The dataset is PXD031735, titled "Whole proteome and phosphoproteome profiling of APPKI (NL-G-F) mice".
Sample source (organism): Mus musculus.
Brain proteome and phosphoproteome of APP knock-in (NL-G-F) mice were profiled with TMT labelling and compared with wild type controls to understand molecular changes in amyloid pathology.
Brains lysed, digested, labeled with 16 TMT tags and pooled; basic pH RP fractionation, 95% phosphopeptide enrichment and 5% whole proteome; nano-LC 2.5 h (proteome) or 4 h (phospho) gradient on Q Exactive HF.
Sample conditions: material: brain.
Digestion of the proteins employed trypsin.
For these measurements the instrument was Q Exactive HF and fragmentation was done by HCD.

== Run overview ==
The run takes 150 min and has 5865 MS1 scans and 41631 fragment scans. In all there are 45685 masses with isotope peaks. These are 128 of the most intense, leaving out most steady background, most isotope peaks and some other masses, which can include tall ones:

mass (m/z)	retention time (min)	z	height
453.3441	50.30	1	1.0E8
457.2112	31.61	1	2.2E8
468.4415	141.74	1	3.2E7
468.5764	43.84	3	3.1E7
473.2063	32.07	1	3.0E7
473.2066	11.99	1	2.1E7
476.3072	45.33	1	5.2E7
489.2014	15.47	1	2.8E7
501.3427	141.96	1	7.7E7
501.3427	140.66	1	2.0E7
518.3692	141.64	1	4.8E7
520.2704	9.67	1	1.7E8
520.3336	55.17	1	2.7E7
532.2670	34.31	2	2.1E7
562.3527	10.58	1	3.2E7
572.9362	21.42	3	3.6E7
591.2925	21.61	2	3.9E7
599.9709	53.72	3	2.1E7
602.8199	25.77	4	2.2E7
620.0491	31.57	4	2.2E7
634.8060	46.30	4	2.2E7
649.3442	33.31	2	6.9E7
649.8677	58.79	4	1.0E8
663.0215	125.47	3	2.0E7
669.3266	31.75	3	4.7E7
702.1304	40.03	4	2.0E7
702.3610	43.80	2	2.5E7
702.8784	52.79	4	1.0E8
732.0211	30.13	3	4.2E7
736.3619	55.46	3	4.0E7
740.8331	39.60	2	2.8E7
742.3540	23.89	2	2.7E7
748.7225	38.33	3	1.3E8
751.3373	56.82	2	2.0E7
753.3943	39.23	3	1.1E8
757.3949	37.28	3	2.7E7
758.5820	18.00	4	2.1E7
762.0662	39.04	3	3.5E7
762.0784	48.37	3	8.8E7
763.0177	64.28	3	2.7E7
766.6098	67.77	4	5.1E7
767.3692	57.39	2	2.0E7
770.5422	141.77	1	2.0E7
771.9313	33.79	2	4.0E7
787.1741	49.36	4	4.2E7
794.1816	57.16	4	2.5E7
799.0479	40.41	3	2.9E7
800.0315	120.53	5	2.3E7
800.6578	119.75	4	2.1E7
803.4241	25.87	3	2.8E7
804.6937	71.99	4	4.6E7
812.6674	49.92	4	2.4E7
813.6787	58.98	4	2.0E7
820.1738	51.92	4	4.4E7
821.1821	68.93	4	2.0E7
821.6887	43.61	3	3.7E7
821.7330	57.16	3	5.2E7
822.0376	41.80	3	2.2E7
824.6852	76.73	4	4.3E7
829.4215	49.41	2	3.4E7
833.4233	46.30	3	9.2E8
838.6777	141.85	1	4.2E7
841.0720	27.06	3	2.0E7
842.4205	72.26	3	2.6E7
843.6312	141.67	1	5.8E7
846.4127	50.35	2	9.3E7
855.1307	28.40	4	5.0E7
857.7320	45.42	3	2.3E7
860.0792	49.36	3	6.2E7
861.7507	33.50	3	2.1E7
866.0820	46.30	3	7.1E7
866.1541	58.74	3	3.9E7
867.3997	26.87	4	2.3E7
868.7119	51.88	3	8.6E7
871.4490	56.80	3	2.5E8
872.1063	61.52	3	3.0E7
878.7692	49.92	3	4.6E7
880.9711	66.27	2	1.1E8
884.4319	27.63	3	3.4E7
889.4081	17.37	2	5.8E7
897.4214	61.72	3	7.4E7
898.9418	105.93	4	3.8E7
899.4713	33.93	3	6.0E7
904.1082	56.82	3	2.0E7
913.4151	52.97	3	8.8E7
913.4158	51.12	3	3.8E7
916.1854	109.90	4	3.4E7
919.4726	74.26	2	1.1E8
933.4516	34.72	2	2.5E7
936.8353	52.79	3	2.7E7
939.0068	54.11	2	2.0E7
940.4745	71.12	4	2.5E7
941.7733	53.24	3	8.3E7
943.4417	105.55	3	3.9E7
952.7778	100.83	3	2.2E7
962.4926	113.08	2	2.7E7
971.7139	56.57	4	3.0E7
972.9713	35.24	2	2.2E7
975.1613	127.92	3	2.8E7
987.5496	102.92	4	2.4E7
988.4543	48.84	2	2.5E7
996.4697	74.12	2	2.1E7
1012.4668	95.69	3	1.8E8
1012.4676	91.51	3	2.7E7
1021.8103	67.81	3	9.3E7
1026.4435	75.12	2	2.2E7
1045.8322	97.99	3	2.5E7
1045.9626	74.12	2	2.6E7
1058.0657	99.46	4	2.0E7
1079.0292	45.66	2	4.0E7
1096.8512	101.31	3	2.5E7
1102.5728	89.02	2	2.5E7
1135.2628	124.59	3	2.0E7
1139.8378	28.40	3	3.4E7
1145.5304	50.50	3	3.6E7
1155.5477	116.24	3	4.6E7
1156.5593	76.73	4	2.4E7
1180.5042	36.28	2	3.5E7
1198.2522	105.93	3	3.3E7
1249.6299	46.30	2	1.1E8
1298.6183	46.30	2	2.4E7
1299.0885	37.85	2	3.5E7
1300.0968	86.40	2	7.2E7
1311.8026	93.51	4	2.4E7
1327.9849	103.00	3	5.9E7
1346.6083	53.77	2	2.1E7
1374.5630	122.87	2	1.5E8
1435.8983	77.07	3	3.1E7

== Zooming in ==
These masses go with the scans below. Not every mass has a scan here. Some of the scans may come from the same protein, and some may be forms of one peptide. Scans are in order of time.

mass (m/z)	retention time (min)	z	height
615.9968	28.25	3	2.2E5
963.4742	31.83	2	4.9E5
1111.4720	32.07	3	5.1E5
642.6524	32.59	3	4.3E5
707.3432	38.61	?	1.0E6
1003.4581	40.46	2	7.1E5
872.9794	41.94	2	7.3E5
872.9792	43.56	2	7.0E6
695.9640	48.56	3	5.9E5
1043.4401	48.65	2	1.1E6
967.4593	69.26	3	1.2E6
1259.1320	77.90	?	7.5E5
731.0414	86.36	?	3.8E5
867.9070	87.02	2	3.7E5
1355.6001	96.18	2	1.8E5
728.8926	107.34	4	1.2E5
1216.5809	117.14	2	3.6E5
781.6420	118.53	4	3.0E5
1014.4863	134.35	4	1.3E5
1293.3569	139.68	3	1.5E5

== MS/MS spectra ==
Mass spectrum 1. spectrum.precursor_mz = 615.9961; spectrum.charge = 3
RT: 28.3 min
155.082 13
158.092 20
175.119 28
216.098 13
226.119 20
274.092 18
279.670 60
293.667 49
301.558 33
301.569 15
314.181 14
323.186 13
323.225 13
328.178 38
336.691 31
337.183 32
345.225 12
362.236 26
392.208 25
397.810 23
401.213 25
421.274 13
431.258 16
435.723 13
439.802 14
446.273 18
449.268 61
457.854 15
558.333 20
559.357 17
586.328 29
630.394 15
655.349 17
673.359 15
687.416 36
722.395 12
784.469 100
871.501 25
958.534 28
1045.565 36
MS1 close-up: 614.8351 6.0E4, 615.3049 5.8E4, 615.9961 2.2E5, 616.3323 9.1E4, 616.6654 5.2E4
Ions assigned: y8 784.469; b2 449.268; b3^2+ 293.667; b4-H2O^2+ 328.178; y7 687.416; y11 1045.565; b4^2+ 337.183; b3 586.328; y1 175.119; y10 958.534; b1 362.236; y9 871.501; b5^2+ 401.213; b5-H2O^2+ 392.208; PGA internal 226.119; a3 558.333; y1-NH3 158.092; y4 446.273; b4-H2O 655.349; y5 559.357; b2-H2O 431.258; y6 630.394; b4 673.359; SQ internal 216.098; a2 421.274; b6-H2O^2+ 435.723; PG internal 155.082; y3 345.225
Rank 1: [TMTpro]-GSHSQSSSPGALTLGR
Match probability: 99%
Source protein: Synapsin-1 (Syn1, O88935)

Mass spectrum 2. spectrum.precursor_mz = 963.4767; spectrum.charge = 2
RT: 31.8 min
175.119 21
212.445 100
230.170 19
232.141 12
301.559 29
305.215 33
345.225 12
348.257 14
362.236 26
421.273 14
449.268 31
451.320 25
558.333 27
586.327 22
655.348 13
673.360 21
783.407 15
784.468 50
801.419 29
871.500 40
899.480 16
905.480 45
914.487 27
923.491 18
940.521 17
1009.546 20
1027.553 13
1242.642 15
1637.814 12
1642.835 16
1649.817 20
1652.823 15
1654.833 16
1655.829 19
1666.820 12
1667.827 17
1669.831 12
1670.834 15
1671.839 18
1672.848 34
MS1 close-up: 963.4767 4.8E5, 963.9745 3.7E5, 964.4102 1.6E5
Compared with scan 1, this peptide measures about 79.97 Da heavier. The peaks in common include scan 1's b1, b2, b3, b4, y1, y3, y8 and y9.
Ions assigned: y8 784.468; y9 871.500; intact tag 305.215; b2 449.268; b5 801.419; a3 558.333; p-H3PO4^2+ 914.487; b1 362.236; b3 586.327; y1 175.119; b4 673.360; y10-H3PO4 940.521; y13-H3PO4 1242.642; b5-H2O 783.407; a2 421.273; y11-H3PO4 1027.553; b4-H2O 655.348; y2 232.141; y3 345.225
Rank 1: [TMTpro]-GSHSQSS[Phospho]SPGALTLGR
Match probability: 65%
Other candidates: [TMTpro]-GSHSQSSS[Phospho]PGALTLGR, 35%
Source protein: Synapsin-1 (Syn1, O88935)

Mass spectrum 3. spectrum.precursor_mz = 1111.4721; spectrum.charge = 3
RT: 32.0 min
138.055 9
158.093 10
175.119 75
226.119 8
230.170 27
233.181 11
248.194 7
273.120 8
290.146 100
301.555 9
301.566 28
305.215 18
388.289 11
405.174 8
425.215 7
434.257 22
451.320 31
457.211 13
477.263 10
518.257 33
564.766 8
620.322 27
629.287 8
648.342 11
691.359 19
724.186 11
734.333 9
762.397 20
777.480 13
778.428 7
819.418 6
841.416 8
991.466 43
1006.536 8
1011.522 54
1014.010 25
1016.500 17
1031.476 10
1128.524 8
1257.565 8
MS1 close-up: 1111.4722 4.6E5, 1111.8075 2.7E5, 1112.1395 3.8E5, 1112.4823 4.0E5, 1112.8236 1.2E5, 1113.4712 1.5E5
Ions assigned: y2 290.146; y1 175.119; b8 991.466; y4 518.257; b3 620.322; b1 434.257; b5 762.397; b4 691.359; intact tag 305.215; y8^2+ 648.342; y1-NH3 158.093; y6 734.333; b9 1128.524; y3 405.174; b10 1257.565; b10^2+ 629.287; y2-NH3 273.120; b9^2+ 564.766; DK[TMTpro]ET internal 778.428; b6 819.418
Rank 1: [TMTpro]-EGEAAGGDHETES[Phospho]TS[Phospho]DK[TMTpro]ETDIDDR
Match probability: 30%
Other candidates: [TMTpro]-EGEAAGGDHETEST[Phospho]S[Phospho]DK[TMTpro]ETDIDDR, 15%; [TMTpro]-EGEAAGGDHETES[Phospho]T[Phospho]SDK[TMTpro]ETDIDDR, 15%; [TMTpro]-EGEAAGGDHET[Phospho]ESTS[Phospho]DK[TMTpro]ETDIDDR, 15%; something unlisted, 25%
Source protein: Phosphatidate cytidylyltransferase 1 (Cds1, P98191), if the peptide is right

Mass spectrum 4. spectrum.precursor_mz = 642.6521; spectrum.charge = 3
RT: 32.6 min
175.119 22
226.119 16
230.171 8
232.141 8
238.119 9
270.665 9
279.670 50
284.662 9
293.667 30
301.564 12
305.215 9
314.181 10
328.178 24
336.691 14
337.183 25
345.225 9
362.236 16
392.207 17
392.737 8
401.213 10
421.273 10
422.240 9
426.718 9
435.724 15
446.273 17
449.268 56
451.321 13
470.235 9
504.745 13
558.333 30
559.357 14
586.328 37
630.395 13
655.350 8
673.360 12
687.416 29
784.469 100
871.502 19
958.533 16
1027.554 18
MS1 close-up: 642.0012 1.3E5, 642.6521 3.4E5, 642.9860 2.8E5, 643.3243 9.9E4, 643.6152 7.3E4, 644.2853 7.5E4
Against scan 1, this peptide measures about 79.97 Da heavier. The peaks in common include that scan's y3, y4, y5, y6, y7, y8, y9 and y10.
Ions assigned: y8 784.469; b2 449.268; b3 586.328; b3^2+ 293.667; a3 558.333; y7 687.416; b4^2+ 337.183; b4-H2O^2+ 328.178; y1 175.119; y9 871.502; y11-H3PO4 1027.554; y4 446.273; b5-H2O^2+ 392.207; y10 958.533; b1 362.236; PGA internal 226.119; b6-H3PO4^2+ 435.724; y5 559.357; y6 630.395; b4 673.360; a2 421.273; b5^2+ 401.213; y3 345.225; b3-H2O^2+ 284.662; intact tag 305.215; b4-H2O 655.350; y8^2+ 392.737; y2 232.141
Rank 1: [TMTpro]-GSHSQS[Phospho]SSPGALTLGR
Match probability: 98%
Source protein: Synapsin-1 (Syn1, O88935)

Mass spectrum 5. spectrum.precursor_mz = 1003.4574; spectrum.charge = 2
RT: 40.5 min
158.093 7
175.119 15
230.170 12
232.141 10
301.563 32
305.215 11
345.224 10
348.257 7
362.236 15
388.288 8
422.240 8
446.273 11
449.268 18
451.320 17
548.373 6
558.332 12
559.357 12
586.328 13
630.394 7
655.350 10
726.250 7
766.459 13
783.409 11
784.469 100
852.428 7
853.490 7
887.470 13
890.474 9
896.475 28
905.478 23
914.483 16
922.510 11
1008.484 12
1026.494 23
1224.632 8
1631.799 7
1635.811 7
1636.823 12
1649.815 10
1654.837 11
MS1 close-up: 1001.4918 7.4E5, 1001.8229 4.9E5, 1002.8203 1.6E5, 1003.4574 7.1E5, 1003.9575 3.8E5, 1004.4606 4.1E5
Ions assigned: y8 784.469; b2 449.268; y1 175.119; b1 362.236; b3 586.328; y8-H2O 766.459; y5 559.357; a3 558.332; y4 446.273; b5-H3PO4 783.409; intact tag 305.215; y3 345.224; b4-H3PO4 655.350; y2 232.141; y9-H3PO4 853.490; y6 630.394; y1-NH3 158.093
Rank 1: [TMTpro]-GSHS[Phospho]QSSS[Phospho]PGALTLGR
Match probability: 45%
Other candidates: [TMTpro]-GSHSQSS[Phospho]S[Phospho]PGALTLGR, 35%; [TMTpro]-GSHSQS[Phospho]SS[Phospho]PGALTLGR, 15%
Source protein: Synapsin-1 (Syn1, O88935)

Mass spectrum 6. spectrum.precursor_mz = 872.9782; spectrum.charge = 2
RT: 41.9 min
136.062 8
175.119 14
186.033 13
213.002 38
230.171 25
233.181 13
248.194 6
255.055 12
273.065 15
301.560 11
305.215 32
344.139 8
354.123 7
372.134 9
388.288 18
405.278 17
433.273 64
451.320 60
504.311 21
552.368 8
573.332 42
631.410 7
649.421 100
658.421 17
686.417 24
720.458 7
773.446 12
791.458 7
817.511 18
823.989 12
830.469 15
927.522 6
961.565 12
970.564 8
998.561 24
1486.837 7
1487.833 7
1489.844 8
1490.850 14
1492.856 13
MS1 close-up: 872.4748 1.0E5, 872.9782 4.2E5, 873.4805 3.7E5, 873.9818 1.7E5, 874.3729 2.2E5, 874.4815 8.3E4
Ions assigned: y3 649.421; b1 433.273; y1 451.320; b3-H3PO4 573.332; intact tag 305.215; b4-H3PO4 686.417; b8-H3PO4 998.561; b2 504.311; y5 817.511; a1 405.278; b6-H3PO4 830.469; b5-H3PO4 773.446; p-H3PO4^2+ 823.989; y7 961.565; y2 552.368; y4 720.458; y3-H2O 631.410; b7-H3PO4 927.522
Rank 1: [TMTpro]-QAS[Phospho]ISGPAPTK[TMTpro]
Match probability: 99%
Source protein: Synapsin-1 (Syn1, O88935)

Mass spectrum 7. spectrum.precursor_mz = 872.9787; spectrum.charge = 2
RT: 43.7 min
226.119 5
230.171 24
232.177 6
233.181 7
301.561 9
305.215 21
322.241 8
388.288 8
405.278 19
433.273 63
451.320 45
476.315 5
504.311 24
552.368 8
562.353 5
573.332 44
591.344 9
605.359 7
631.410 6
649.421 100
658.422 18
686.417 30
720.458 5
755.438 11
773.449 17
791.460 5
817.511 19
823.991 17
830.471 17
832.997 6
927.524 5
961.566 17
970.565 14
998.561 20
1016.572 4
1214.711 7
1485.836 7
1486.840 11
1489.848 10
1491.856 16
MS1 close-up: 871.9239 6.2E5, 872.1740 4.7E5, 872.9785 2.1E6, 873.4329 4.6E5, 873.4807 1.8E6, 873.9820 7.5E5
The same precursor as scan 6, but 2 min later. Shared peaks include scan 6's b1, b2, y1, y2, y3, y4, y5 and y7.
Ions assigned: y3 649.421; b1 433.273; y1 451.320; b3-H3PO4 573.332; b4-H3PO4 686.417; b2 504.311; intact tag 305.215; b8-H3PO4 998.561; a1 405.278; y5 817.511; y7 961.566; p-H3PO4^2+ 823.991; b5-H3PO4 773.449; b6-H3PO4 830.471; y2 552.368; y10-H3PO4 1214.711; y3-H2O 631.410; y4 720.458; b7-H3PO4 927.524; a2 476.315; GPA internal 226.119
Rank 1: [TMTpro]-QAS[Phospho]ISGPAPTK[TMTpro]
Match probability: 95%
Source protein: Synapsin-1 (Syn1, O88935)

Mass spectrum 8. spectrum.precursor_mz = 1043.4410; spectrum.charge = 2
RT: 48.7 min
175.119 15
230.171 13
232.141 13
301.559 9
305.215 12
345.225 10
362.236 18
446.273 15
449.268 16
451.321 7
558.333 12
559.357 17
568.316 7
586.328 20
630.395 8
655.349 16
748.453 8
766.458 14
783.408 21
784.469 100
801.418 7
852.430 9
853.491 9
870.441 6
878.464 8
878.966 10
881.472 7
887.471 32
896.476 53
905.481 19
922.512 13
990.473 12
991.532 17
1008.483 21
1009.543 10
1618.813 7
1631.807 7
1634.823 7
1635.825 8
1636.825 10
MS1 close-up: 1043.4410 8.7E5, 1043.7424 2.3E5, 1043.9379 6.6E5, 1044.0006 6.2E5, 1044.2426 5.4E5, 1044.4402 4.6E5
Against scan 4, the neutral mass is about 159.93 Da heavier. The peaks in common include that scan's b3, y1, y2, y3, y4, y5, y6 and y8.
Ions assigned: y8 784.469; b5-H2O 783.408; b3 586.328; b1 362.236; y5 559.357; b4-H2O 655.349; b2 449.268; y4 446.273; y1 175.119; y8-H2O 766.458; y2 232.141; intact tag 305.215; a3 558.333; y3 345.225; y9-H3PO4 853.491; y6 630.395; b3-H2O 568.316; b5 801.418; b6-H3PO4 870.441
Rank 1: [TMTpro]-GSHSQS[Phospho]S[Phospho]S[Phospho]PGALTLGR
Match probability: 85%
Other candidates: [TMTpro]-GSHS[Phospho]QSS[Phospho]S[Phospho]PGALTLGR, 10%
Source protein: Synapsin-1 (Syn1, O88935)

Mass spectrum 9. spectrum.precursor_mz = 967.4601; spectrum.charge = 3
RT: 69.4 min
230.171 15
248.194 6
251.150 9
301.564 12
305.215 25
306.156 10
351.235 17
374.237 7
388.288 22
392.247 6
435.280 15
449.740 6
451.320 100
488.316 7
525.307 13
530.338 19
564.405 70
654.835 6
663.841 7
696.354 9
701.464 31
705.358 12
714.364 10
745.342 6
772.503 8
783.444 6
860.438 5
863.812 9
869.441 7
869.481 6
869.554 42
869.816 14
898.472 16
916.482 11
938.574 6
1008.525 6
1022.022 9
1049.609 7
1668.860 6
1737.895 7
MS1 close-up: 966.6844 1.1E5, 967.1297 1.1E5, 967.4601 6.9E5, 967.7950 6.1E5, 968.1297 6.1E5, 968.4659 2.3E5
Ions assigned: y1 451.320; y2 564.405; y5 869.554; y3 701.464; intact tag 305.215; b2-H2O 530.338; y3^2+ 351.235; y5^2+ 435.280; b6-H3PO4 916.482; PAH internal 306.156; HL internal 251.150; y4 772.503; b1 392.247; y6-H3PO4 938.574
Rank 1: [TMTpro]-SRPSS[Phospho]DLNNS[Phospho]TLQS[Phospho]PAHLK[TMTpro]
Match probability: 30%
Other candidates: [TMTpro]-SRPSS[Phospho]DLNNST[Phospho]LQS[Phospho]PAHLK[TMTpro], 20%; [TMTpro]-SRPS[Phospho]SDLNNS[Phospho]TLQS[Phospho]PAHLK[TMTpro], 15%; [TMTpro]-SRPS[Phospho]SDLNNST[Phospho]LQS[Phospho]PAHLK[TMTpro], 10%; something unlisted, 25%
Source protein: Serine/threonine-protein kinase MARK1 (Mark1, Q8VHJ5), if the peptide is right

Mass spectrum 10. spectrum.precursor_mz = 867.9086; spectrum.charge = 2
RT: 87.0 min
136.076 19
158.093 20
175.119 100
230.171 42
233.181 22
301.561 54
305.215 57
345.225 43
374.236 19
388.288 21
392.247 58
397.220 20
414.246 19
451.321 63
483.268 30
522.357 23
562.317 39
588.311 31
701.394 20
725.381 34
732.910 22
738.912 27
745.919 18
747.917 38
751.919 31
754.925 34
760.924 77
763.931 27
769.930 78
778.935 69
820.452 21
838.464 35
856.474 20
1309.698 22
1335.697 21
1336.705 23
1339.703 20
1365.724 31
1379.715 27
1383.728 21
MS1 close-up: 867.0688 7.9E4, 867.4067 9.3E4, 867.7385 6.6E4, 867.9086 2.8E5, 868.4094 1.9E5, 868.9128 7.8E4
Ions assigned: y1 175.119; b1 392.247; intact tag 305.215; y3 345.225; b3-H3PO4 562.317; b5-H3PO4 838.464; b4-H3PO4 725.381; y6-H3PO4 588.311; y1-NH3 158.093; y7-H3PO4 701.394; y4-H3PO4 414.246; imm Y 136.076
Rank 1: [TMTpro]-STS[Phospho]YLLSSS[Phospho]AVR
Match probability: 65%
Other candidates: [TMTpro]-ST[Phospho]SYLLSSS[Phospho]AVR, 15%; [TMTpro]-S[Phospho]TSYLLSSS[Phospho]AVR, 5%; [TMTpro]-STS[Phospho]YLLS[Phospho]SSAVR, 5%
Source protein: Neuromedin-B receptor (Nmbr, O54799)

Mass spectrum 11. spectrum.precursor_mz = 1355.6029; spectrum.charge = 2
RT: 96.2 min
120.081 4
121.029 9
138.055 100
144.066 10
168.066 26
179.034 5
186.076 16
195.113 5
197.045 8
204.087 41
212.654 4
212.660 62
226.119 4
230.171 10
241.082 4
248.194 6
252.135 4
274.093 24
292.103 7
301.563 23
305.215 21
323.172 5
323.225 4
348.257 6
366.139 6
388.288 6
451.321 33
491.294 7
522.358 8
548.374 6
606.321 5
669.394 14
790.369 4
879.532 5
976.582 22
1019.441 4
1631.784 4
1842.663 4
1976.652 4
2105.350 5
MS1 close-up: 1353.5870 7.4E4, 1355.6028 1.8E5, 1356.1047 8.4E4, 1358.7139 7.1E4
Ions assigned: y1 451.321; y6 976.582; intact tag 305.215; y3 669.394; b1 491.294; b2 606.321; y5 879.532; b6-H3PO4 1019.441; b4-H3PO4 790.369
Rank 1: [TMTpro]-WDS[Phospho]DNDEENEDPPISMK[TMTpro] as its M+1 isotope
Match probability: 98%
Source protein: DmX-like protein 1 (Dmxl1, Q6PNC0)

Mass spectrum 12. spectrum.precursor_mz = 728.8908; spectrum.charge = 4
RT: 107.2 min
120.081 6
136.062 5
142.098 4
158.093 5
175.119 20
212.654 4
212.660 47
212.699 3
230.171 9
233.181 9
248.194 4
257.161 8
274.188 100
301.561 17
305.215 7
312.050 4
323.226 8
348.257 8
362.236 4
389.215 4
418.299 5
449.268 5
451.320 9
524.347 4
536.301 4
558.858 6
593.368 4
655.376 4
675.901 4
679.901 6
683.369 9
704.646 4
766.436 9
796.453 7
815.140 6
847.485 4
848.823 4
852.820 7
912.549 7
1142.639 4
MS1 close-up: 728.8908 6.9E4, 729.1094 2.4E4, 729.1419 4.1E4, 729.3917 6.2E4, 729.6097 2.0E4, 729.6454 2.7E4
Ions assigned: y2 274.188; y1 175.119; b4 683.369; b9^2+ 766.436; y2-NH3 257.161; b5 796.453; intact tag 305.215; y7-H3PO4^2+ 558.858; imm F 120.081; b2 449.268; y1-NH3 158.093; y6^2+ 524.347; a4 655.376; b1 362.236; y3 389.215; b3 536.301
Rank 1: [TMTpro]-GSSFLTSK[TMTpro]DS[Phospho]S[Phospho]LK[TMTpro]LDVR
Match probability: 80%
Other candidates: [TMTpro]-GSSFLTS[Phospho]K[TMTpro]DSS[Phospho]LK[TMTpro]LDVR, 10%
Source protein: DmX-like protein 1 (Dmxl1, Q6PNC0)

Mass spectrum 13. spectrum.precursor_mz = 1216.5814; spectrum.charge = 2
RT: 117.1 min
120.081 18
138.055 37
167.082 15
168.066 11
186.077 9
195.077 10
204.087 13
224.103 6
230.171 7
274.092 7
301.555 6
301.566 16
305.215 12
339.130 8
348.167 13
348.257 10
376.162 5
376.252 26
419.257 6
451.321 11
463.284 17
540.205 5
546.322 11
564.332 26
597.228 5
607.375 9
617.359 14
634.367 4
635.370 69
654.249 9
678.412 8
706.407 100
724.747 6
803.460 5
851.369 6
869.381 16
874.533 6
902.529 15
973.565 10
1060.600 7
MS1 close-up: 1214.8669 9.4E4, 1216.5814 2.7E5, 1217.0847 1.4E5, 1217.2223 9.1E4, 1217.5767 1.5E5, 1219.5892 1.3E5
Ions assigned: b5 706.407; b4 635.370; b1 376.252; b3 564.332; imm F 120.081; b2 463.284; y10 869.381; b7 902.529; b4-H2O 617.359; intact tag 305.215; b3-H2O 546.322; b8 973.565; a1 348.257; a4 607.375; a5 678.412; b9 1060.600; a7 874.533; y10-H2O 851.369; b6 803.460
Rank 1: [TMTpro]-ASTAAPVASPAAPS[Phospho]PGSSGGGGFF
Match probability: 90%
Source protein: Synapsin-1 (Syn1, O88935)

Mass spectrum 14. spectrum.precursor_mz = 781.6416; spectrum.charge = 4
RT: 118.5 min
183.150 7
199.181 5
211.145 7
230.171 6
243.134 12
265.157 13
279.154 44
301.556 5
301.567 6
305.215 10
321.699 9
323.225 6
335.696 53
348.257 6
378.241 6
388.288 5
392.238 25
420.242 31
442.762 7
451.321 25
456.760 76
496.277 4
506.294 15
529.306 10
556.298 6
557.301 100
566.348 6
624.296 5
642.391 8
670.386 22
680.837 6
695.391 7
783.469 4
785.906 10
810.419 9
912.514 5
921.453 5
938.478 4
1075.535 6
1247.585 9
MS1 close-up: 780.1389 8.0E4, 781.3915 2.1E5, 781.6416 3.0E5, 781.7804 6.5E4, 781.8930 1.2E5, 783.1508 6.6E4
Ions assigned: b2 557.301; b5^2+ 456.760; b3^2+ 335.696; b2^2+ 279.154; b1 420.242; y1 451.321; b4^2+ 392.238; b3 670.386; b6^2+ 506.294; IE internal 243.134; y11^2+ 785.906; a2 529.306; intact tag 305.215; y4 810.419; y8 1247.585; a3 642.391; y3 695.391; PL internal 211.145; PL-CO internal 183.150; y9^2+ 680.837; y6 1075.535; y2 566.348; b5 912.514; y8^2+ 624.296; y5-NH3 921.453; b4 783.469; y5 938.478; PLIGD internal 496.277
Rank 1: [TMTpro]-DHIIEVVGS[Phospho]SMPLIGDHQDEDK[TMTpro] as its M+1 isotope
Match probability: 55%
Other candidates: [TMTpro]-DHIIEVVGSS[Phospho]MPLIGDHQDEDK[TMTpro] as its M+1 isotope, 45%
Source protein: Synapsin-1 (Syn1, O88935)

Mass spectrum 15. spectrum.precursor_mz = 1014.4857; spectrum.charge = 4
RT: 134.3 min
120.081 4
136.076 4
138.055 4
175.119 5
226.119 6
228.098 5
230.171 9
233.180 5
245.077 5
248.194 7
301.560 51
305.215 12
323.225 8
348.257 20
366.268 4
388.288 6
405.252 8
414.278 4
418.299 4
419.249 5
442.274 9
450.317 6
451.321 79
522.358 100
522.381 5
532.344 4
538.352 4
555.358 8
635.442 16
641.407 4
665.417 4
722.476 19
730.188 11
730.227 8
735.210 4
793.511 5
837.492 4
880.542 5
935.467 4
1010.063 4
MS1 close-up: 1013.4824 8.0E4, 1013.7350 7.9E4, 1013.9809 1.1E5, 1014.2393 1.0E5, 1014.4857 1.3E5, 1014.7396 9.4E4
Ions assigned: none made
Rank 1: no confident match

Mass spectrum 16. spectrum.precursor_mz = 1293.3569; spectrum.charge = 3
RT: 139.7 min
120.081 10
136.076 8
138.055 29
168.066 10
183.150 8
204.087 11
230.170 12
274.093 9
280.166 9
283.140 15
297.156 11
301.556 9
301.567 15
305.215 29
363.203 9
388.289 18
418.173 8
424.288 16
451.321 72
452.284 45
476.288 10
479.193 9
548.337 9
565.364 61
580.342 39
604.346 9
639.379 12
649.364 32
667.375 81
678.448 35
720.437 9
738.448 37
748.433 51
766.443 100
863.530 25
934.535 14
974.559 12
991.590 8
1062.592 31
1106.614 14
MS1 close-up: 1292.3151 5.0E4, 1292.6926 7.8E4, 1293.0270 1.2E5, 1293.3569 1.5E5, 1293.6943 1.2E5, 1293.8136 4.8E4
Ions assigned: b4 766.443; b3 667.375; y1 451.321; y2 565.364; b4-H2O 748.433; b1 452.284; b2 580.342; a4 738.448; y3 678.448; b3-H2O 649.364; b7 1062.592; intact tag 305.215; y5 863.530; a1 424.288; QPG internal 283.140; y7 1106.614; b6 934.535; y6-NH3 974.559; a3 639.379; PAQ internal 297.156; imm F 120.081; TS[Phospho]PL internal 479.193; y2-NH3 548.337; y6 991.590; imm Y 136.076
Rank 1: [TMTpro]-FQSVPAQPGQTS[Phospho]PLLQYFGILLDQGQLNK[TMTpro] as its M+2 isotope
Match probability: 65%
Other candidates: [TMTpro]-FQSVPAQPGQT[Phospho]SPLLQYFGILLDQGQLNK[TMTpro] as its M+2 isotope, 10%; [TMTpro]-FQSVPAQPGQT[Phospho]SPLLQ[Deamidated]YFGILLDQGQLNK[TMTpro] as its M+1 isotope, 5%; [TMTpro]-FQSVPAQPGQ[Deamidated]T[Phospho]SPLLQYFGILLDQGQLNK[TMTpro] as its M+1 isotope, 5%; something unlisted, 15%
Source protein: Clathrin heavy chain 1 (Cltc, Q68FD5)

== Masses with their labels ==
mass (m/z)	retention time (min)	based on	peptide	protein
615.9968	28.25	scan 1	[TMTpro]-GSHSQSSSPGALTLGR	Syn1
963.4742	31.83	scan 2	[TMTpro]-GSHSQSS[Phospho]SPGALTLGR (site uncertain)	Syn1
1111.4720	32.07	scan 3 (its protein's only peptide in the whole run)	[TMTpro]-EGEAAGGDHETES[Phospho]TS[Phospho]DK[TMTpro]ETDIDDR (only a guess)	Cds1, if the peptide is right (rests on one peptide)
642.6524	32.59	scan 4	[TMTpro]-GSHSQS[Phospho]SSPGALTLGR	Syn1
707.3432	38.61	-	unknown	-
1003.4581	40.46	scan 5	[TMTpro]-GSHS[Phospho]QSSS[Phospho]PGALTLGR (site uncertain)	Syn1
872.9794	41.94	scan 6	[TMTpro]-QAS[Phospho]ISGPAPTK[TMTpro]	Syn1
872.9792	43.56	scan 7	[TMTpro]-QAS[Phospho]ISGPAPTK[TMTpro]	Syn1
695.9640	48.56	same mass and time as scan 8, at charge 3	[TMTpro]-GSHSQS[Phospho]S[Phospho]S[Phospho]PGALTLGR (site uncertain)	Syn1
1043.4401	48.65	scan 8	[TMTpro]-GSHSQS[Phospho]S[Phospho]S[Phospho]PGALTLGR (site uncertain)	Syn1
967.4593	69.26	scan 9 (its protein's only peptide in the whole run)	[TMTpro]-SRPSS[Phospho]DLNNS[Phospho]TLQS[Phospho]PAHLK[TMTpro] (only a guess)	Mark1, if the peptide is right (rests on one peptide)
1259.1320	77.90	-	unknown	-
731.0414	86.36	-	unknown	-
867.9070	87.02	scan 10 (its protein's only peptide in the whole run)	[TMTpro]-STS[Phospho]YLLSSS[Phospho]AVR (site uncertain)	Nmbr (rests on one peptide)
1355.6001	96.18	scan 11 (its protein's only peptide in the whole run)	[TMTpro]-WDS[Phospho]DNDEENEDPPISMK[TMTpro] as its M+1 isotope	Dmxl1 (rests on one peptide)
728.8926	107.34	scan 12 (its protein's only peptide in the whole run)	[TMTpro]-GSSFLTSK[TMTpro]DS[Phospho]S[Phospho]LK[TMTpro]LDVR (site uncertain)	Dmxl1 (rests on one peptide)
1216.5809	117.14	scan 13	[TMTpro]-ASTAAPVASPAAPS[Phospho]PGSSGGGGFF	Syn1
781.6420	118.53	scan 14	[TMTpro]-DHIIEVVGS[Phospho]SMPLIGDHQDEDK[TMTpro] as its M+1 isotope (site uncertain)	Syn1
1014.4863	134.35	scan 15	unknown	-
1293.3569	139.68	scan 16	[TMTpro]-FQSVPAQPGQTS[Phospho]PLLQYFGILLDQGQLNK[TMTpro] as its M+2 isotope (modification uncertain)	Cltc

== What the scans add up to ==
- Scans 1, 2, 4, 5, 6, 7, 8, 13 and 14: 4 peptides of Synapsin-1 (Syn1, O88935). These scans cover residues 54-77, 382-403, 431-446 and 566-576 of its 706 residues.
- Scans 11 and 12: 2 peptides of DmX-like protein 1 (Dmxl1, Q6PNC0). These scans cover residues 1894-1910 and 1963-1979 of its 3013 residues.